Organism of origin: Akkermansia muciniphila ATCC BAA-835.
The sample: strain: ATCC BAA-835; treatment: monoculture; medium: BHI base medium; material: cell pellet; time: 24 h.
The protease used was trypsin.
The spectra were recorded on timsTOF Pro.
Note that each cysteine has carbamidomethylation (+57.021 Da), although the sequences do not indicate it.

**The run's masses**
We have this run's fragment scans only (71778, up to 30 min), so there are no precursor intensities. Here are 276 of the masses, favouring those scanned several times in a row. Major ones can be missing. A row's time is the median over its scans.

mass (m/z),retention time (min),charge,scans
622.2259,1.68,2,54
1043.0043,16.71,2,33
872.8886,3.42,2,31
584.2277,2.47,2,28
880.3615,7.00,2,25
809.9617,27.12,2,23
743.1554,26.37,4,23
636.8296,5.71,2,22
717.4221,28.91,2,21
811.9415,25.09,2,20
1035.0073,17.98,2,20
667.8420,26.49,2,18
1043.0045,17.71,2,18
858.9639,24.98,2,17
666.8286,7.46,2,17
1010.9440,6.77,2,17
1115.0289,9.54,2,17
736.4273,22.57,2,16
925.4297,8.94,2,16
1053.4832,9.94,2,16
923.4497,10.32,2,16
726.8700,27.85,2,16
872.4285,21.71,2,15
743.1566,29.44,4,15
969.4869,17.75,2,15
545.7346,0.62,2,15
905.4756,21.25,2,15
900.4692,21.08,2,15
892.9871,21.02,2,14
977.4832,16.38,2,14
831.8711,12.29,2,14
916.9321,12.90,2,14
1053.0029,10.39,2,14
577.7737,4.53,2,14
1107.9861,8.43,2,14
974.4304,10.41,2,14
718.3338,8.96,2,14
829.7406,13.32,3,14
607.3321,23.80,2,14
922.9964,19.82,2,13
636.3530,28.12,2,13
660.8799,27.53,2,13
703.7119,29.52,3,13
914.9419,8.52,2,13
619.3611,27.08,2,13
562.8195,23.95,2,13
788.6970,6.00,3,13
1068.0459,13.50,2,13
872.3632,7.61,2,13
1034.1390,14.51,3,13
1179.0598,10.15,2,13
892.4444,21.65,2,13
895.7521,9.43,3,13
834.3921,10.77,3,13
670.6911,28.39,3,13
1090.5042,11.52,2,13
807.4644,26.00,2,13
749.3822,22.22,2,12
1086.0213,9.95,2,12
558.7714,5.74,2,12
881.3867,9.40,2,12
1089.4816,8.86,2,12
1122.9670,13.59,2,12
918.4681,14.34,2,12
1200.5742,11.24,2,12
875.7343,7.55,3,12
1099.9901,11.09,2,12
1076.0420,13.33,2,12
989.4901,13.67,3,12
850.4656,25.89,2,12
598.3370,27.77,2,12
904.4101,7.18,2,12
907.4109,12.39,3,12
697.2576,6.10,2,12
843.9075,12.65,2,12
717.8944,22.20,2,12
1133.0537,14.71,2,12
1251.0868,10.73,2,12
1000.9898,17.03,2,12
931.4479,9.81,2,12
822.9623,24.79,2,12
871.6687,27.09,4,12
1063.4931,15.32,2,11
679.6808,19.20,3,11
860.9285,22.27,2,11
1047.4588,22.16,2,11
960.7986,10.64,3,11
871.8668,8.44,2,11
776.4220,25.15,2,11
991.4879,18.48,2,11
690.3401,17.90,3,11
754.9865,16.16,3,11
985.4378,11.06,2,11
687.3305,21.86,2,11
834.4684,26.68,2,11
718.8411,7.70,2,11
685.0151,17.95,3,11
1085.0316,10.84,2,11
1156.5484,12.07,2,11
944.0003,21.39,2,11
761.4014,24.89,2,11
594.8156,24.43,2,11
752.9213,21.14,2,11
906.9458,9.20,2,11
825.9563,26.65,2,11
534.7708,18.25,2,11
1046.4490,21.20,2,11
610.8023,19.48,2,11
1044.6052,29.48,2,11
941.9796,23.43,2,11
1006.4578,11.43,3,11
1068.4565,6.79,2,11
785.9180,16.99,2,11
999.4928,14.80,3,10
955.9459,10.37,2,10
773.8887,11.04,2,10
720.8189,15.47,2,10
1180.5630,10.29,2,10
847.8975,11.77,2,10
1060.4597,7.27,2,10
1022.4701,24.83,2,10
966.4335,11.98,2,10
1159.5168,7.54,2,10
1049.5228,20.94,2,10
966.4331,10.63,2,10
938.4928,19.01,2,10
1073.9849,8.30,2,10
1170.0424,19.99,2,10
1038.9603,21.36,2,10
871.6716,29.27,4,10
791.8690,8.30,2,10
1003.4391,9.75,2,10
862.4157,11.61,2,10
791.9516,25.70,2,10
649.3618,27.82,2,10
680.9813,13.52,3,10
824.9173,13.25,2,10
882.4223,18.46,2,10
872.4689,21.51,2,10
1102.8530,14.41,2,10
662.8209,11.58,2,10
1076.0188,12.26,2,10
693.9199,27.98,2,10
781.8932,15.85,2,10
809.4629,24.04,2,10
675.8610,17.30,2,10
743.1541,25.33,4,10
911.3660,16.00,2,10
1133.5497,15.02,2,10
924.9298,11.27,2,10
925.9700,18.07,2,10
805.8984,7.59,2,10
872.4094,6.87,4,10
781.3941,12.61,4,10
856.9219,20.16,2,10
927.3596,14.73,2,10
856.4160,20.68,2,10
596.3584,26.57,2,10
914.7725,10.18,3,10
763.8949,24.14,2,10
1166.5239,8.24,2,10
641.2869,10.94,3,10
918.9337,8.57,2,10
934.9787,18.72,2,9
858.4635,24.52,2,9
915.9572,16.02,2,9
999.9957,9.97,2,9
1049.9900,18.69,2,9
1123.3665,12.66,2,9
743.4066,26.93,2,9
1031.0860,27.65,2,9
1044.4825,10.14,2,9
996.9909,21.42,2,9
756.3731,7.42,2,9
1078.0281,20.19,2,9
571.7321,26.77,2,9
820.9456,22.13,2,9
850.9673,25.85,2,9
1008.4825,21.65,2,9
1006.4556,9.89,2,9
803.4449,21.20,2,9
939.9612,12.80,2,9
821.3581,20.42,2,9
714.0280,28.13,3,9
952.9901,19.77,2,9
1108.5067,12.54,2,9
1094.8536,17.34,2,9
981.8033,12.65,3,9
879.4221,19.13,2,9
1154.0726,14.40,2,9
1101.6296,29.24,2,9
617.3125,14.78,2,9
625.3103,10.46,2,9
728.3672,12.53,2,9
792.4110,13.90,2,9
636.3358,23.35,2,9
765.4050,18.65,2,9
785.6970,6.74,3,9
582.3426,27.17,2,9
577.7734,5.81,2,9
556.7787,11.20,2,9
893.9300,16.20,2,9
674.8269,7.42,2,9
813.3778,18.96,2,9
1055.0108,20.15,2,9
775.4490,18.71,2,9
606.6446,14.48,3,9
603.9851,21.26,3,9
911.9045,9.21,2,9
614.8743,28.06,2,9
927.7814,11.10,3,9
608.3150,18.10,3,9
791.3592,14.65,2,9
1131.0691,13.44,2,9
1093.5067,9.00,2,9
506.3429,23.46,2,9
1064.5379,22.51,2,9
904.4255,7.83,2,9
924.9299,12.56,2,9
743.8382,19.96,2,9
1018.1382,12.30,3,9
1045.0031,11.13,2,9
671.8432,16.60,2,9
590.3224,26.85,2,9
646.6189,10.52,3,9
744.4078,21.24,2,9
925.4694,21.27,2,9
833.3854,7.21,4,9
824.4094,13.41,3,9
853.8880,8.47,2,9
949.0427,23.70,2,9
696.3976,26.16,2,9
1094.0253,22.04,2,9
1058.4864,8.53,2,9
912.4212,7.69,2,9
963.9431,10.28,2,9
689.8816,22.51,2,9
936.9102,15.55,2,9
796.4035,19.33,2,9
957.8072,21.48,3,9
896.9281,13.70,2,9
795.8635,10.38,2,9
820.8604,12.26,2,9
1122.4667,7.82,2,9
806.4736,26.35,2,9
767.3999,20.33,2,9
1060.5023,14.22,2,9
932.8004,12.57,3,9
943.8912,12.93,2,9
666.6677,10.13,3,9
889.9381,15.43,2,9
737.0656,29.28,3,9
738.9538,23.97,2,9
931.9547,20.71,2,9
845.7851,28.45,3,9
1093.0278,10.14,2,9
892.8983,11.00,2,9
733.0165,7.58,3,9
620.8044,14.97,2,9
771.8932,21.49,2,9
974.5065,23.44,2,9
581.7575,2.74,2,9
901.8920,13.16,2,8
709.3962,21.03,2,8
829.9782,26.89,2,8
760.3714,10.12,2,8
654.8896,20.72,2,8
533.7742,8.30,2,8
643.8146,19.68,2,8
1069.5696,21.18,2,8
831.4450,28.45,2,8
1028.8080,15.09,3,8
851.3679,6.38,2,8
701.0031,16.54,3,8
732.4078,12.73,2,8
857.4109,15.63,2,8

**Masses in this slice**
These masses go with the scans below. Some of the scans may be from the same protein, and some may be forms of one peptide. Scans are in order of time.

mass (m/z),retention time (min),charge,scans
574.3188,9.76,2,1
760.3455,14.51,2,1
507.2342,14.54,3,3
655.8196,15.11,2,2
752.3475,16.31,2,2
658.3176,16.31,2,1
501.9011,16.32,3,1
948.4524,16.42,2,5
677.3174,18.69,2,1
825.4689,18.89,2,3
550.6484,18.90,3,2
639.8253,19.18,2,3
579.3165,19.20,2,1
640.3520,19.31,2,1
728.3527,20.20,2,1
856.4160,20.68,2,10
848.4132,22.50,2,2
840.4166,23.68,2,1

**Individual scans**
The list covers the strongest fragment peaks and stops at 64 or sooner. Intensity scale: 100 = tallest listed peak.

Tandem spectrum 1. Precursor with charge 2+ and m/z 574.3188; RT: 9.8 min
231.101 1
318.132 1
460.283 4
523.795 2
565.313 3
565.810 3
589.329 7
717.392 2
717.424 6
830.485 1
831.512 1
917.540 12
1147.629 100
Ions assigned: 318.132 = b3 | 460.283 = y4 | 523.795 = y9 2+ | 565.313 = p-H2O 2+ | 565.810 = p-NH3 2+ | 589.329 = y5 | 717.424 = y6 | 917.540 = y8 | 1147.629 = p
Call: TESLKETIAR
Match probability: 0.99
Next best: none
From: 2,3-bisphosphoglycerate-dependent phosphoglycerate mutase (gpmA, B2UQ72)

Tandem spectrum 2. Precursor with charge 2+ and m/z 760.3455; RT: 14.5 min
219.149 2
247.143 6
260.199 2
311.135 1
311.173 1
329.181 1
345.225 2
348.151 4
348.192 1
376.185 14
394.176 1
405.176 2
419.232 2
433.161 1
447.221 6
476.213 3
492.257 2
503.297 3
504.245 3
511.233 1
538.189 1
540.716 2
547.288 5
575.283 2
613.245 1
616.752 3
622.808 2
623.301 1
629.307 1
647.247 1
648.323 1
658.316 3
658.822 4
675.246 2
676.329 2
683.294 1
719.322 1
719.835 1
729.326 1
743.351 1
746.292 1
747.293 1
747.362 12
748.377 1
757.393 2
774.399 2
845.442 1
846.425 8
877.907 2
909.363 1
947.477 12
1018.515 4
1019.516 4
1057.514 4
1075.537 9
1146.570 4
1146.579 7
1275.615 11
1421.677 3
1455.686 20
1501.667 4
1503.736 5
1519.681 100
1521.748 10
Ions assigned: 260.199 = y2 | 538.189 = b5 | 622.808 = y10 2+ | 658.316 = y11 2+ | 658.822 = y11 2+ iso1 | 675.246 = b6 | 746.292 = b7 | 774.399 = y6 | 845.442 = y7 | 909.363 = b8 | 1519.681 = p
Call: GM[Oxidation]AFDHAYTSYLK
Match probability: 0.90
Next best: none
From: 2,3-bisphosphoglycerate-dependent phosphoglycerate mutase (gpmA, B2UQ72)

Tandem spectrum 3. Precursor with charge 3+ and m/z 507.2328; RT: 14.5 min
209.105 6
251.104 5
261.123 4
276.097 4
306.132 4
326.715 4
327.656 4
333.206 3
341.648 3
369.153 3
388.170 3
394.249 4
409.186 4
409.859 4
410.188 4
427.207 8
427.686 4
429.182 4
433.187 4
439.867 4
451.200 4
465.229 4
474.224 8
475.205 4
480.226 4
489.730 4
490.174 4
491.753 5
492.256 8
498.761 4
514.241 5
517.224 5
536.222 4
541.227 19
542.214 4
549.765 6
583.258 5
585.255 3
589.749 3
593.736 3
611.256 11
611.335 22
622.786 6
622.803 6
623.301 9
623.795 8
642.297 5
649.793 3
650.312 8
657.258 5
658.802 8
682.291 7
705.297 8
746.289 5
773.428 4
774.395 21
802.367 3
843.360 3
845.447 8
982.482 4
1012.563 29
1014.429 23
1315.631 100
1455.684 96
Same neutral mass as scan 2, at another charge and at about the same time. The peaks in common include that scan's b7, y6, y7 and y10 2+.
Ions assigned: 276.097 = b3 | 465.229 = internal TSYL | 491.753 = y8 2+ | 611.256 = b6-CH4SO | 611.335 = y5 | 622.803 = y10 2+ | 623.301 = y10 2+ iso1 | 649.793 = y11-NH3 2+ | 682.291 = b7-CH4SO | 746.289 = b7 | 774.395 = y6 | 845.447 = y7 | 982.482 = y8 | 1315.631 = y11
Call: GM[Oxidation]AFDHAYTSYLK
Match probability: 0.99
Next best: none
From: 2,3-bisphosphoglycerate-dependent phosphoglycerate mutase (gpmA, B2UQ72)

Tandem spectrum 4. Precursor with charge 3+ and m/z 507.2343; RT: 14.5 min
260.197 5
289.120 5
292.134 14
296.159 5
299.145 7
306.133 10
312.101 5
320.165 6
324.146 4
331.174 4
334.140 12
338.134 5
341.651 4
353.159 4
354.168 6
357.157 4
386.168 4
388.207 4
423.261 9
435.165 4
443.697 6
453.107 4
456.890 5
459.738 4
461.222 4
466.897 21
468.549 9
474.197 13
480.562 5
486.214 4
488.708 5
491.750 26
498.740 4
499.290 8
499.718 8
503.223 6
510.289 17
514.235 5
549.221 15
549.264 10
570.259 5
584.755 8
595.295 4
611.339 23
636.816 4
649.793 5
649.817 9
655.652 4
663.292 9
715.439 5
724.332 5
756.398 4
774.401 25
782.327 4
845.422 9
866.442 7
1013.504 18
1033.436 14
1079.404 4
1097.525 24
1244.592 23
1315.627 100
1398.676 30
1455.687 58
Same precursor as scan 3 and at about the same time. The peaks in common include scan 3's y5, y6, y8 2+ and y11.
Ions assigned: 260.197 = y2 | 334.140 = internal AFD | 338.134 = b6 2+ | 423.261 = y3 | 474.197 = b5-CH4SO | 491.750 = y8 2+ | 510.289 = y4 | 549.221 = b10 2+ | 549.264 = y9 2+ | 611.339 = y5 | 756.398 = y6-H2O | 774.401 = y6 | 1033.436 = b10-CH4SO | 1097.525 = y9 | 1244.592 = y10 | 1315.627 = y11
Call: GM[Oxidation]AFDHAYTSYLK
Match probability: 0.99
Next best: none
From: 2,3-bisphosphoglycerate-dependent phosphoglycerate mutase (gpmA, B2UQ72)

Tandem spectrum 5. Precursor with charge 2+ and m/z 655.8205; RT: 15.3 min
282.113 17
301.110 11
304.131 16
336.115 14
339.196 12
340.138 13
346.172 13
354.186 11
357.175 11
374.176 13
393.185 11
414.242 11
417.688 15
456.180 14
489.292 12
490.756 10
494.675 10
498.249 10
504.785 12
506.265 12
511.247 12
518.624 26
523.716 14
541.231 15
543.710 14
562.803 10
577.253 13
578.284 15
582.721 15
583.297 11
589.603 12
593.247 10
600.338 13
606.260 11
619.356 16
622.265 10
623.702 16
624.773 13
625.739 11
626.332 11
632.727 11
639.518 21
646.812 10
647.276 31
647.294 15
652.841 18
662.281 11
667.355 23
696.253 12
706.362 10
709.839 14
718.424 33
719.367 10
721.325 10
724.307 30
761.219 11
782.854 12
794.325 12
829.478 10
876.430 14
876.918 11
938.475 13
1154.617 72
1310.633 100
Ions assigned: 336.115 = b3 | 393.185 = y2 | 506.265 = y3 | 619.356 = y4 | 646.812 = p-H2O 2+ | 647.294 = p-NH3 2+ | 718.424 = y5 | 1310.633 = p
Call: YGDEQVLIW[Dioxidation]R
Match probability: 0.40
Next best: something else, 0.60
From: 2,3-bisphosphoglycerate-dependent phosphoglycerate mutase (gpmA, B2UQ72), if the peptide is right

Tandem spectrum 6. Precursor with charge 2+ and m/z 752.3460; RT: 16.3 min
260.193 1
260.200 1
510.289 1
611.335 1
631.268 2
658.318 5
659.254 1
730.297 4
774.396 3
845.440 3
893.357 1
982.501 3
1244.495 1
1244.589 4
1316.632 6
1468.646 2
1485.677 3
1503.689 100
Relative to scan 2, this peptide measures about 16.00 Da lighter. The peaks in common include that scan's y2, y6, y7 and y11 2+. Shifted by that mass: that scan's b6 to 659.254, b7 to 730.297, b8 to 893.357.
Ions assigned: 260.200 = y2 | 510.289 = y4 | 611.335 = y5 | 658.318 = y11 2+ | 659.254 = b6 | 730.297 = b7 | 774.396 = y6 | 845.440 = y7 | 893.357 = b8 | 982.501 = y8 | 1244.495 = b11 | 1244.589 = y10 | 1503.689 = p
Call: GMAFDHAYTSYLK
Match probability: 0.99
Next best: none
From: 2,3-bisphosphoglycerate-dependent phosphoglycerate mutase (gpmA, B2UQ72)

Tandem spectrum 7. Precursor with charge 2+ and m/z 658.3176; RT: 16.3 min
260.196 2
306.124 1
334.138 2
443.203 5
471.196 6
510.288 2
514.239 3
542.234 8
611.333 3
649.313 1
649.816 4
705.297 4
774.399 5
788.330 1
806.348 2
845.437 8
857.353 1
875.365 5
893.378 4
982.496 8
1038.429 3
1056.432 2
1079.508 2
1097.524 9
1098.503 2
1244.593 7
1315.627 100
Against scan 6, this peptide measures about 188.06 Da lighter. Recurring here: that scan's y2, y4, y5, y6, y7, y8 and y10. Moved by the same mass: scan 6's b6 to 471.196 (b4 here), b7 to 542.234 (b5 here), b8 to 705.297 (b6 here), b11 to 1056.432 (b9 here).
Ions assigned: 260.196 = y2 | 334.138 = b3 | 443.203 = a4 | 471.196 = b4 | 510.288 = y4 | 514.239 = a5 | 542.234 = b5 | 611.333 = y5 | 649.313 = p-H2O 2+ | 705.297 = b6 | 774.399 = y6 | 788.330 = b7-H2O | 806.348 = b7 | 845.437 = y7 | 875.365 = b8-H2O | 893.378 = b8 | 982.496 = y8 | 1038.429 = b9-H2O | 1056.432 = b9 | 1079.508 = y9-H2O | 1097.524 = y9 | 1244.593 = y10 | 1315.627 = p
Call: AFDHAYTSYLK
Match probability: 0.99
Next best: none
From: 2,3-bisphosphoglycerate-dependent phosphoglycerate mutase (gpmA, B2UQ72)

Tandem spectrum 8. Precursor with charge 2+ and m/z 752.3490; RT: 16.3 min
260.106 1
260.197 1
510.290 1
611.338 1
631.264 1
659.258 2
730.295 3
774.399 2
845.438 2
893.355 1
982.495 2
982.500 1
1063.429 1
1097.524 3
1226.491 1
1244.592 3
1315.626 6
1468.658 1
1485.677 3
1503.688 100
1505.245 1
The same precursor as scan 6 and at about the same time. The peaks in common include scan 6's b8, y2, y4, y5, y6, y7, y8 and y10.
Ions assigned: 260.106 = b3 | 260.197 = y2 | 510.290 = y4 | 611.338 = y5 | 631.264 = a6 | 659.258 = b6 | 730.295 = b7 | 774.399 = y6 | 845.438 = y7 | 893.355 = b8 | 982.500 = y8 | 1063.429 = b10-H2O | 1097.524 = y9 | 1226.491 = b11-H2O | 1244.592 = y10 | 1315.626 = y11 | 1503.688 = p
Call: GMAFDHAYTSYLK
Match probability: 0.99
Next best: none
From: 2,3-bisphosphoglycerate-dependent phosphoglycerate mutase (gpmA, B2UQ72)

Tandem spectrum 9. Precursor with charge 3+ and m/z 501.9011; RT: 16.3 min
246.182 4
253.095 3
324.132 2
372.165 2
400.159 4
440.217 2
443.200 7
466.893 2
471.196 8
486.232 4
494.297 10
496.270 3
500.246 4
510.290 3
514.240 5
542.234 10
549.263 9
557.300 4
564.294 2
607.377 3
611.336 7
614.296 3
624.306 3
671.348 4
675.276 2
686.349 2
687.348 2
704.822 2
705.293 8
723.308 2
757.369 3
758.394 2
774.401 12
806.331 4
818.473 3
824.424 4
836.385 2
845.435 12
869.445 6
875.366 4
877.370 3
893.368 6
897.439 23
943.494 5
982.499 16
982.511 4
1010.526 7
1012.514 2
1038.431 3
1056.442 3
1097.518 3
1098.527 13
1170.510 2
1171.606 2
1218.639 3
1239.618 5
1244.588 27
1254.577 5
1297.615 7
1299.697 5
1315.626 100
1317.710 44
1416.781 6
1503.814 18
The same neutral mass as scan 8, in a different charge state and at about the same time. The peaks in common include scan 8's y4, y5, y6, y7, y8, y9, y10 and y11.
Ions assigned: 372.165 = internal HAY | 400.159 = internal FDH | 471.196 = internal AFDH | 510.290 = y4 | 549.263 = y9 2+ | 611.336 = y5 | 757.369 = y6-NH3 | 774.401 = y6 | 845.435 = y7 | 982.499 = y8 | 1097.518 = y9 | 1244.588 = y10 | 1297.615 = y11-H2O | 1315.626 = y11
Call: GMAFDHAYTSYLK
Match probability: 0.99
Next best: none
From: 2,3-bisphosphoglycerate-dependent phosphoglycerate mutase (gpmA, B2UQ72)

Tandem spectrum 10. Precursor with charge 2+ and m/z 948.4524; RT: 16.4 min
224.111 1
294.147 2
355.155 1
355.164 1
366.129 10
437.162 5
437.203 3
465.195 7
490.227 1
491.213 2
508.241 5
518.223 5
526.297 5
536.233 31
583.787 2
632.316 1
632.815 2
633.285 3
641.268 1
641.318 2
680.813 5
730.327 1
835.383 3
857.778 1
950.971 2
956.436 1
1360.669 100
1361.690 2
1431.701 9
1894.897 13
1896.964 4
Ions assigned: 366.129 = b3 | 437.203 = a4 | 465.195 = b4 | 508.241 = a5 | 518.223 = b5-H2O | 526.297 = y5 | 536.233 = b5 | 583.787 = y11 2+ | 632.316 = y12 2+ | 633.285 = b6 | 641.318 = y6 | 956.436 = y9 | 1360.669 = y13 | 1431.701 = y14
Call: SYDVAPPPLAEDDPANPK
Match probability: 0.90
Next best: none
From: 2,3-bisphosphoglycerate-dependent phosphoglycerate mutase (gpmA, B2UQ72)

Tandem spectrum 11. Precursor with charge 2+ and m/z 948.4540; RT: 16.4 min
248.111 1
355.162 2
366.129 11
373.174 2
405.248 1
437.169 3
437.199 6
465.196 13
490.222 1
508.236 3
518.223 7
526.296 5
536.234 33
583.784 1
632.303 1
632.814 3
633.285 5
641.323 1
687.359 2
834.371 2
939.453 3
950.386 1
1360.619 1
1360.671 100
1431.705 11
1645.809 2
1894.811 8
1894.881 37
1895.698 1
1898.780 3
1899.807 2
Same precursor as scan 10 and at about the same time. Shared peaks include that scan's b4, b5, b6, y5, y6, y11 2+, y13 and y14.
Ions assigned: 366.129 = b3 | 405.248 = internal PPPL | 437.199 = a4 | 465.196 = b4 | 508.236 = a5 | 518.223 = b5-H2O | 526.296 = y5 | 536.234 = b5 | 583.784 = y11 2+ | 633.285 = b6 | 641.323 = y6 | 939.453 = p-H2O 2+ | 1360.671 = y13 | 1431.705 = y14 | 1645.809 = y16
Call: SYDVAPPPLAEDDPANPK
Match probability: 0.90
Next best: none
From: 2,3-bisphosphoglycerate-dependent phosphoglycerate mutase (gpmA, B2UQ72)

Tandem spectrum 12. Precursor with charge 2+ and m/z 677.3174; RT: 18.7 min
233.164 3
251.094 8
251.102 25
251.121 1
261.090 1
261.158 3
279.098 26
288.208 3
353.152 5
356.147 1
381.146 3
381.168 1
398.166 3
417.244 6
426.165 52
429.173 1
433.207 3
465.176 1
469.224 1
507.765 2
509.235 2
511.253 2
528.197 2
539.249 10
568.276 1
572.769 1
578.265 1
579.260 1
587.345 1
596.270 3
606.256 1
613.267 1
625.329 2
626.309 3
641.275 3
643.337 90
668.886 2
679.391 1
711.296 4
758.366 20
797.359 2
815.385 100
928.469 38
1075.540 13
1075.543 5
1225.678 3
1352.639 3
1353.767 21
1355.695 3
Ions assigned: 233.164 = internal FL-CO | 251.102 = a2 | 261.090 = b2-H2O | 261.158 = internal FL | 279.098 = b2 | 398.166 = a3 | 417.244 = y3 | 426.165 = b3 | 433.207 = internal FLGD | 511.253 = a4 | 539.249 = b4 | 568.276 = a5 | 578.265 = b5-H2O | 596.270 = b5 | 625.329 = y5-H2O | 626.309 = y5-NH3 | 643.337 = y5 | 711.296 = b6 | 758.366 = y6 | 815.385 = y7 | 928.469 = y8 | 1075.543 = y9
Call: DYFLGDPEEIR
Match probability: 0.99
Next best: none
From: 2,3-bisphosphoglycerate-dependent phosphoglycerate mutase (gpmA, B2UQ72)

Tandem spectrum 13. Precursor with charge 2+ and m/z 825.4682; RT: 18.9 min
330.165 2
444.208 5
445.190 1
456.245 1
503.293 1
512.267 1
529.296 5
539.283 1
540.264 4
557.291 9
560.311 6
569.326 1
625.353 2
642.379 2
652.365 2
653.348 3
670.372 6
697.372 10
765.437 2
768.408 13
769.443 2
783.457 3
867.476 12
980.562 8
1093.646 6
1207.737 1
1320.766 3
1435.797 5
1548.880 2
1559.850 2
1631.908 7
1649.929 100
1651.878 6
Ions assigned: 330.165 = b3 | 444.208 = b4 | 456.245 = internal LDNI | 503.293 = y4 | 529.296 = a5 | 539.283 = b5-H2O | 540.264 = b5-NH3 | 557.291 = b5 | 560.311 = y5 | 642.379 = a6 | 652.365 = b6-H2O | 653.348 = b6-NH3 | 670.372 = b6 | 697.372 = y6 | 768.408 = y7 | 783.457 = b7 | 867.476 = y8 | 980.562 = y9 | 1093.646 = y10 | 1320.766 = y12 | 1435.797 = y13 | 1548.880 = y14 | 1649.929 = p
Call: TLDNILIVAHGNTLR
Match probability: 0.99
Next best: none
From: 2,3-bisphosphoglycerate-dependent phosphoglycerate mutase (gpmA, B2UQ72)

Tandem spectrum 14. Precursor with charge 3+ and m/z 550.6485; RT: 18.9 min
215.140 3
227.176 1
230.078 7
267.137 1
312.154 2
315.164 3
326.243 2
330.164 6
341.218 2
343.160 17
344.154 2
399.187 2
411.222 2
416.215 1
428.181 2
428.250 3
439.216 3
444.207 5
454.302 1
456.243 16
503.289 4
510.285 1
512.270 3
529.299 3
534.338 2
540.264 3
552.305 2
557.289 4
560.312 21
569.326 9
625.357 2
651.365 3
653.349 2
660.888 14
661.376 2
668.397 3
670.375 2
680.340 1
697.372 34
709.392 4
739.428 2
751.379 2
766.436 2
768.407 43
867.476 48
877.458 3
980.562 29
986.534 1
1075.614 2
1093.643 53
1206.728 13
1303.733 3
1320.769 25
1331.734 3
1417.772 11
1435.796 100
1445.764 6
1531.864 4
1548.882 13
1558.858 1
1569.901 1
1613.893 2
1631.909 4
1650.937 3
The same neutral mass as scan 13, at another charge and at about the same time. The peaks in common include scan 13's y6, y7, y8, y9, y10, y12, y13 and y14.
Ions assigned: 215.140 = b2 | 227.176 = internal IL | 230.078 = internal DN | 312.154 = b3-H2O | 326.243 = internal LIV | 330.164 = b3 | 341.218 = internal NIL | 343.160 = internal LDN | 416.215 = a4 | 444.207 = b4 | 454.302 = internal NILI | 456.243 = internal LDNI | 503.289 = y4 | 529.299 = a5 | 540.264 = b5-NH3 | 557.289 = b5 | 560.312 = y5 | 653.349 = b6-NH3 | 660.888 = y12 2+ | 670.375 = b6 | 680.340 = y6-NH3 | 697.372 = y6 | 709.392 = y13-H2O 2+ | 751.379 = y7-NH3 | 766.436 = b7-NH3 | 768.407 = y7 | 867.476 = y8 | 980.562 = y9 | 1093.643 = y10 | 1206.728 = y11 | 1303.733 = y12-NH3 | 1320.769 = y12 | 1435.796 = y13 | 1531.864 = y14-NH3 | 1548.882 = y14
Call: TLDNILIVAHGNTLR
Match probability: 0.99
Next best: none
From: 2,3-bisphosphoglycerate-dependent phosphoglycerate mutase (gpmA, B2UQ72)

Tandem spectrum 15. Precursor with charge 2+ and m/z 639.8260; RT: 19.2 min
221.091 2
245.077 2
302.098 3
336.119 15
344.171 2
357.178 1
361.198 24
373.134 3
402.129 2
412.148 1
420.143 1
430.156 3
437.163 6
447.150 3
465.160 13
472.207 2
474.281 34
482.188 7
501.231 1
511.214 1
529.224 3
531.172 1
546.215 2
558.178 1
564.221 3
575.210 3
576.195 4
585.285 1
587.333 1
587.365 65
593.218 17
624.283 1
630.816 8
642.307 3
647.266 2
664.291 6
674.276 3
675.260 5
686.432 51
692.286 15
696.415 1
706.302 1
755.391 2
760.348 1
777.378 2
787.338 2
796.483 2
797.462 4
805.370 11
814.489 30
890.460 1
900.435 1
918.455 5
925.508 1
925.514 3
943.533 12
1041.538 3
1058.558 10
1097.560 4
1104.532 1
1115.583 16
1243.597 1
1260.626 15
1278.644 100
Ions assigned: 221.091 = b2 | 245.077 = internal DE | 302.098 = internal GDE | 336.119 = b3 | 344.171 = y2-NH3 | 357.178 = internal EQV | 361.198 = y2 | 373.134 = internal DEQ | 430.156 = internal GDEQ | 437.163 = a4 | 447.150 = b4-H2O | 465.160 = b4 | 474.281 = y3 | 575.210 = b5-H2O | 576.195 = b5-NH3 | 587.365 = y4 | 593.218 = b5 | 630.816 = p-H2O 2+ | 664.291 = a6 | 674.276 = b6-H2O | 675.260 = b6-NH3 | 686.432 = y5 | 692.286 = b6 | 777.378 = a7 | 797.462 = y6-NH3 | 805.370 = b7 | 814.489 = y6 | 890.460 = a8 | 900.435 = b8-H2O | 918.455 = b8 | 925.514 = y7-H2O | 943.533 = y7 | 1041.538 = y8-NH3 | 1058.558 = y8 | 1104.532 = b9 | 1115.583 = y9 | 1278.644 = p
Call: YGDEQVLIWR
Match probability: 0.99
Next best: none
From: 2,3-bisphosphoglycerate-dependent phosphoglycerate mutase (gpmA, B2UQ72)

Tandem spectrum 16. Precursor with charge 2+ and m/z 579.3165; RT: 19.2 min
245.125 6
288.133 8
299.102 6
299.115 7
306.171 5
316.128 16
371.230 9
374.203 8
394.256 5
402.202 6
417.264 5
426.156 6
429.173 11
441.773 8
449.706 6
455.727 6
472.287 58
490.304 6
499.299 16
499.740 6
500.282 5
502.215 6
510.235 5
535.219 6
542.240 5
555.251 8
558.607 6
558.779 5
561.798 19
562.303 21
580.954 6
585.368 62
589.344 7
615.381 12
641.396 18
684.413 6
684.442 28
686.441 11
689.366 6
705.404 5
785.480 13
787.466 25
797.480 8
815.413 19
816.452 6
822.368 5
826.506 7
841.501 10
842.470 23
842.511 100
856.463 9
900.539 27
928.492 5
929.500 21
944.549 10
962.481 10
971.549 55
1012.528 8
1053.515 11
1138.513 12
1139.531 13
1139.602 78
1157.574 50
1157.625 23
Ions assigned: 288.133 = a2 | 316.128 = b2 | 371.230 = internal GTVL | 472.287 = y4 | 555.251 = b5-H2O | 585.368 = y5 | 684.442 = y6 | 785.480 = y7 | 842.511 = y8 | 971.549 = y9 | 1157.625 = p
Call: WEGTVLPSLR
Match probability: 0.99
Next best: none
From: 2,3-bisphosphoglycerate-dependent phosphoglycerate mutase (gpmA, B2UQ72)

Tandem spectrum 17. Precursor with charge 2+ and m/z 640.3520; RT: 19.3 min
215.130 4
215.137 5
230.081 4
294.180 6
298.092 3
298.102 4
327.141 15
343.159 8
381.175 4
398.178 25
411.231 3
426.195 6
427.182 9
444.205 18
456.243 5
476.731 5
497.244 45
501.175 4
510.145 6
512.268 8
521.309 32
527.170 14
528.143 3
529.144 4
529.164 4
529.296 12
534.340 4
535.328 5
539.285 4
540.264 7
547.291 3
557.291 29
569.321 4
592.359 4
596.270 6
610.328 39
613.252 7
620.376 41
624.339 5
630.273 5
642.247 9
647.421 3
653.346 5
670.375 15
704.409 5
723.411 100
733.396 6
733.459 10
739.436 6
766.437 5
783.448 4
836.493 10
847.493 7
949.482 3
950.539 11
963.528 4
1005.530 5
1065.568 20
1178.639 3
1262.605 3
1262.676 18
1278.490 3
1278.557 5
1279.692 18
Against scan 13, the neutral mass is about 370.23 Da lighter. The peaks in common include that scan's b4, b5, b6 and b7. Shifted by that mass: that scan's y6 to 327.141 (y3 here), y7 to 398.178 (y4 here), y8 to 497.244 (y5 here), y9 to 610.328 (y6 here), y10 to 723.411 (y7 here).
Ions assigned: 215.137 = b2 | 327.141 = y3 | 343.159 = internal LDN | 398.178 = y4 | 426.195 = b4-H2O | 427.182 = b4-NH3 | 444.205 = b4 | 456.243 = internal LDNI | 497.244 = y5 | 529.296 = a5 | 539.285 = b5-H2O | 540.264 = b5-NH3 | 557.291 = b5 | 610.328 = y6 | 653.346 = b6-NH3 | 670.375 = b6 | 723.411 = y7 | 766.437 = b7-NH3 | 783.448 = b7 | 836.493 = y8 | 950.539 = y9 | 1065.568 = y10 | 1178.639 = y11 | 1279.692 = p
Call: TLDNILIVAHGN
Match probability: 0.99
Next best: none
From: 2,3-bisphosphoglycerate-dependent phosphoglycerate mutase (gpmA, B2UQ72)

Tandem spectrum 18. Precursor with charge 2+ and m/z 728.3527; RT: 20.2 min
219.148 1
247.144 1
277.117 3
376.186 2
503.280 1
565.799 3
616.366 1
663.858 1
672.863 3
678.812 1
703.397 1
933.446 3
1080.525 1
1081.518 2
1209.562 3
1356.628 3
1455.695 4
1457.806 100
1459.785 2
Ions assigned: 219.148 = a2 | 247.144 = b2 | 376.186 = b3 | 503.280 = y4 | 616.366 = y5 | 678.812 = y11 2+ | 703.397 = y6 | 933.446 = y8 | 1080.525 = y9 | 1209.562 = y10 | 1356.628 = y11 | 1455.695 = p
Call: VFEFDDSLNLEK
Match probability: 0.90
Next best: none
From: 2,3-bisphosphoglycerate-dependent phosphoglycerate mutase (gpmA, B2UQ72)

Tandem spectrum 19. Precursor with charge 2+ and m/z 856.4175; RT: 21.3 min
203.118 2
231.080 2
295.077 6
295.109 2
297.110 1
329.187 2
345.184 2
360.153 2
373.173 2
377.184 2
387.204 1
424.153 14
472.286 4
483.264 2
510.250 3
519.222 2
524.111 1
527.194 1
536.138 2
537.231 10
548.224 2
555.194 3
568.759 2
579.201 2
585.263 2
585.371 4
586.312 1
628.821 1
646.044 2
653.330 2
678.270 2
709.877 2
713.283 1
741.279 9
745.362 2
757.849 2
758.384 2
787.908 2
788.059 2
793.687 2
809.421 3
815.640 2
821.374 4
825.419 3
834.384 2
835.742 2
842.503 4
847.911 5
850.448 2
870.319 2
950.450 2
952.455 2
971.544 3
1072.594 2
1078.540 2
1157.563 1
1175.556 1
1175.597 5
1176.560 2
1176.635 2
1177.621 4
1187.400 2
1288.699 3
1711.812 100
Relative to scan 16, this peptide measures about 554.20 Da heavier. Shared peaks include that scan's y4, y5, y8 and y9. Shifted by that mass: that scan's b2 to 870.319 (b6 here).
Ions assigned: 231.080 = b2-CH4SO | 295.077 = b2 | 472.286 = y4 | 527.194 = a4 | 555.194 = b4 | 585.371 = y5 | 741.279 = b5 | 842.503 = y8 | 847.911 = p-NH3 2+ | 870.319 = b6 | 971.544 = y9 | 1711.812 = p
Call: M[Oxidation]M[Oxidation]PYWEGTVLPSLR
Match probability: 0.70
Next best: M[Oxidation]FEIPDIQLNQYGK, 0.05; something else, 0.25
More than one sequence is compatible with the scan.
From: 2,3-bisphosphoglycerate-dependent phosphoglycerate mutase (gpmA, B2UQ72), if the peptide is right

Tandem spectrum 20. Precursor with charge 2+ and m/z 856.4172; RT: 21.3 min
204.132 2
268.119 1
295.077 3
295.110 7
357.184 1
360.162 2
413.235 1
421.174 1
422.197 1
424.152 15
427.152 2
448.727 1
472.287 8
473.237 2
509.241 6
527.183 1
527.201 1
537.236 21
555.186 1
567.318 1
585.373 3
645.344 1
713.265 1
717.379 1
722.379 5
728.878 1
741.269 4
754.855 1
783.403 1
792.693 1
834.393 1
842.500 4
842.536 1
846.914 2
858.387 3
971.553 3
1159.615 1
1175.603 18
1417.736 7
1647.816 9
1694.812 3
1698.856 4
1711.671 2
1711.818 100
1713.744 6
Relative to scan 16, this peptide measures about 554.20 Da heavier. Recurring here: scan 16's y4, y5, y8 and y9.
Ions assigned: 295.077 = b2 | 472.287 = y4 | 527.201 = a4 | 555.186 = b4 | 585.373 = y5 | 741.269 = b5 | 842.500 = y8 | 971.553 = y9 | 1417.736 = y12 | 1711.818 = p
Call: M[Oxidation]M[Oxidation]PYWEGTVLPSLR
Match probability: 0.80
Next best: M[Oxidation]FEIPDIQLNQYGK, 0.05; something else, 0.15
More than one sequence is compatible with the scan.
From: 2,3-bisphosphoglycerate-dependent phosphoglycerate mutase (gpmA, B2UQ72), if the peptide is right

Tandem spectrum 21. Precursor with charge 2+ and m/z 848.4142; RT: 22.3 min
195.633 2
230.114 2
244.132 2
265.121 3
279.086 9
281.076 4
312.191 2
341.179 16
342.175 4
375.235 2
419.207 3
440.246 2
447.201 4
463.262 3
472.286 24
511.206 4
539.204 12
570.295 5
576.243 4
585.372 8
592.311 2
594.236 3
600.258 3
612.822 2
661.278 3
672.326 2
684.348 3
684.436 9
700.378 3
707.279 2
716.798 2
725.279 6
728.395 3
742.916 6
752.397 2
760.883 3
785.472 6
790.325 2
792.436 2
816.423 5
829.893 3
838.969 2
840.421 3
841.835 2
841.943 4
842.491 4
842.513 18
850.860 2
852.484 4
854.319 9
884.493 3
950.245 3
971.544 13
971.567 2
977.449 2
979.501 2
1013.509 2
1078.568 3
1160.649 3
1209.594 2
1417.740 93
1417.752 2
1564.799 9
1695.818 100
Relative to scan 16, the neutral mass is about 538.20 Da heavier. Recurring here: that scan's y4, y5, y6, y8 and y9. Shifted by that mass: scan 16's b2 to 854.319 (b6 here).
Ions assigned: 279.086 = b2 | 375.235 = y3 | 447.201 = internal PYW | 472.286 = y4 | 511.206 = a4 | 539.204 = b4 | 576.243 = internal PYWE | 585.372 = y5 | 661.278 = b5-CH4SO | 684.436 = y6 | 700.378 = y12-H2O 2+ | 707.279 = b5-H2O | 725.279 = b5 | 790.325 = b6-CH4SO | 842.513 = y8 | 854.319 = b6 | 971.544 = y9 | 1417.752 = y12 | 1695.818 = p
Call: M[Oxidation]MPYWEGTVLPSLR
Match probability: 0.55
Next best: MM[Oxidation]PYWEGTVLPSLR, 0.40
The peaks do not settle the modification site.
From: 2,3-bisphosphoglycerate-dependent phosphoglycerate mutase (gpmA, B2UQ72)

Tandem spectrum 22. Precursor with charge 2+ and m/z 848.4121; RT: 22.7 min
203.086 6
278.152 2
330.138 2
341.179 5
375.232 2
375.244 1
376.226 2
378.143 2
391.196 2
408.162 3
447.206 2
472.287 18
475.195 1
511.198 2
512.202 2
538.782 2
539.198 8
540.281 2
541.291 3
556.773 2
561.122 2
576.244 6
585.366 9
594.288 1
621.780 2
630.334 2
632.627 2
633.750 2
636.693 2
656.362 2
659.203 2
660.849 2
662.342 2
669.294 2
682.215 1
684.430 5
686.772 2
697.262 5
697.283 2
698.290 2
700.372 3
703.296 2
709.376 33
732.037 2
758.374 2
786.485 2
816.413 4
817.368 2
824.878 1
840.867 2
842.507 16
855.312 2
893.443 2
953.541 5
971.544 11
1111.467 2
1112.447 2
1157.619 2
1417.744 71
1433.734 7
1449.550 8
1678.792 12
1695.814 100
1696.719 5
Compared with scan 16, the neutral mass is about 538.19 Da heavier. The peaks in common include that scan's y4, y5, y6, y8 and y9.
Ions assigned: 375.232 = y3 | 472.287 = y4 | 539.198 = b4 | 576.244 = internal PYWE | 585.366 = y5 | 660.849 = y11 2+ | 684.430 = y6 | 700.372 = y12-H2O 2+ | 709.376 = y12 2+ | 816.413 = p-CH4SO 2+ | 842.507 = y8 | 953.541 = y9-H2O | 971.544 = y9 | 1111.467 = b9 | 1157.619 = y10 | 1417.744 = y12 | 1695.814 = p
Call: M[Oxidation]MPYWEGTVLPSLR
Match probability: 0.55
Next best: MM[Oxidation]PYWEGTVLPSLR, 0.45
The peaks do not settle the modification site.
From: 2,3-bisphosphoglycerate-dependent phosphoglycerate mutase (gpmA, B2UQ72)

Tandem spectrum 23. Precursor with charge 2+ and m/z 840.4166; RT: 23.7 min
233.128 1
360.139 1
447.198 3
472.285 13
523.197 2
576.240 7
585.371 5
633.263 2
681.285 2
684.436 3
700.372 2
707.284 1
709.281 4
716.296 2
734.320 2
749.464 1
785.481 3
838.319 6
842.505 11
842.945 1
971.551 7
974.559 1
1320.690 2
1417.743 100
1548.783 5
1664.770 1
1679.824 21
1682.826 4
Relative to scan 16, the neutral mass is about 522.20 Da heavier. The peaks in common include scan 16's y4, y5, y6, y7, y8 and y9. Moved by the same mass: scan 16's b2 to 838.319 (b6 here).
Ions assigned: 360.139 = b3 | 447.198 = internal PYW | 472.285 = y4 | 523.197 = b4 | 576.240 = internal PYWE | 585.371 = y5 | 633.263 = internal PYWEG | 681.285 = a5 | 684.436 = y6 | 700.372 = y12-H2O 2+ | 709.281 = b5 | 785.481 = y7 | 838.319 = b6 | 842.505 = y8 | 971.551 = y9 | 1320.690 = y11 | 1417.743 = y12 | 1548.783 = y13 | 1679.824 = p
Call: MMPYWEGTVLPSLR
Match probability: 0.99
Next best: none
From: 2,3-bisphosphoglycerate-dependent phosphoglycerate mutase (gpmA, B2UQ72)

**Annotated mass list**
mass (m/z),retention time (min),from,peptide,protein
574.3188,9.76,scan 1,TESLKETIAR,gpmA
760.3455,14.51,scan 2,GM[Oxidation]AFDHAYTSYLK,gpmA
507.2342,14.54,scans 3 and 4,GM[Oxidation]AFDHAYTSYLK,gpmA
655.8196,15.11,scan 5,YGDEQVLIW[Dioxidation]R (only a guess),"gpmA, if the peptide is right"
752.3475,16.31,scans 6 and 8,GMAFDHAYTSYLK,gpmA
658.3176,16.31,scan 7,AFDHAYTSYLK,gpmA
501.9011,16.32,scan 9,GMAFDHAYTSYLK,gpmA
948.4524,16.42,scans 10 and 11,SYDVAPPPLAEDDPANPK,gpmA
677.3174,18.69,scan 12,DYFLGDPEEIR,gpmA
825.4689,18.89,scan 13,TLDNILIVAHGNTLR,gpmA
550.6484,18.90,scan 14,TLDNILIVAHGNTLR,gpmA
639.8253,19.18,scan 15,YGDEQVLIWR,gpmA
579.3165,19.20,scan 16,WEGTVLPSLR,gpmA
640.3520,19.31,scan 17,TLDNILIVAHGN,gpmA
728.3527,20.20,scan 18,VFEFDDSLNLEK,gpmA
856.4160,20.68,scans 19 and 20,M[Oxidation]M[Oxidation]PYWEGTVLPSLR (uncertain),"gpmA, if the peptide is right"
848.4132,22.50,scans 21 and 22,M[Oxidation]MPYWEGTVLPSLR (site uncertain),gpmA
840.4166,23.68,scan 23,MMPYWEGTVLPSLR,gpmA

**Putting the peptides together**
- Scans 1, 2, 3, 4, 6, 7, 8, 9, 10, 11, 12, 13, 14, 15, 16, 17, 18, 21, 22 and 23: 11 peptides of 2,3-bisphosphoglycerate-dependent phosphoglycerate mutase (gpmA, B2UQ72). These scans cover residues 47-59, 105-114, 116-133, 149-187 and 213-235 of its 601 residues. Scans 5, 19 and 20 may belong here too.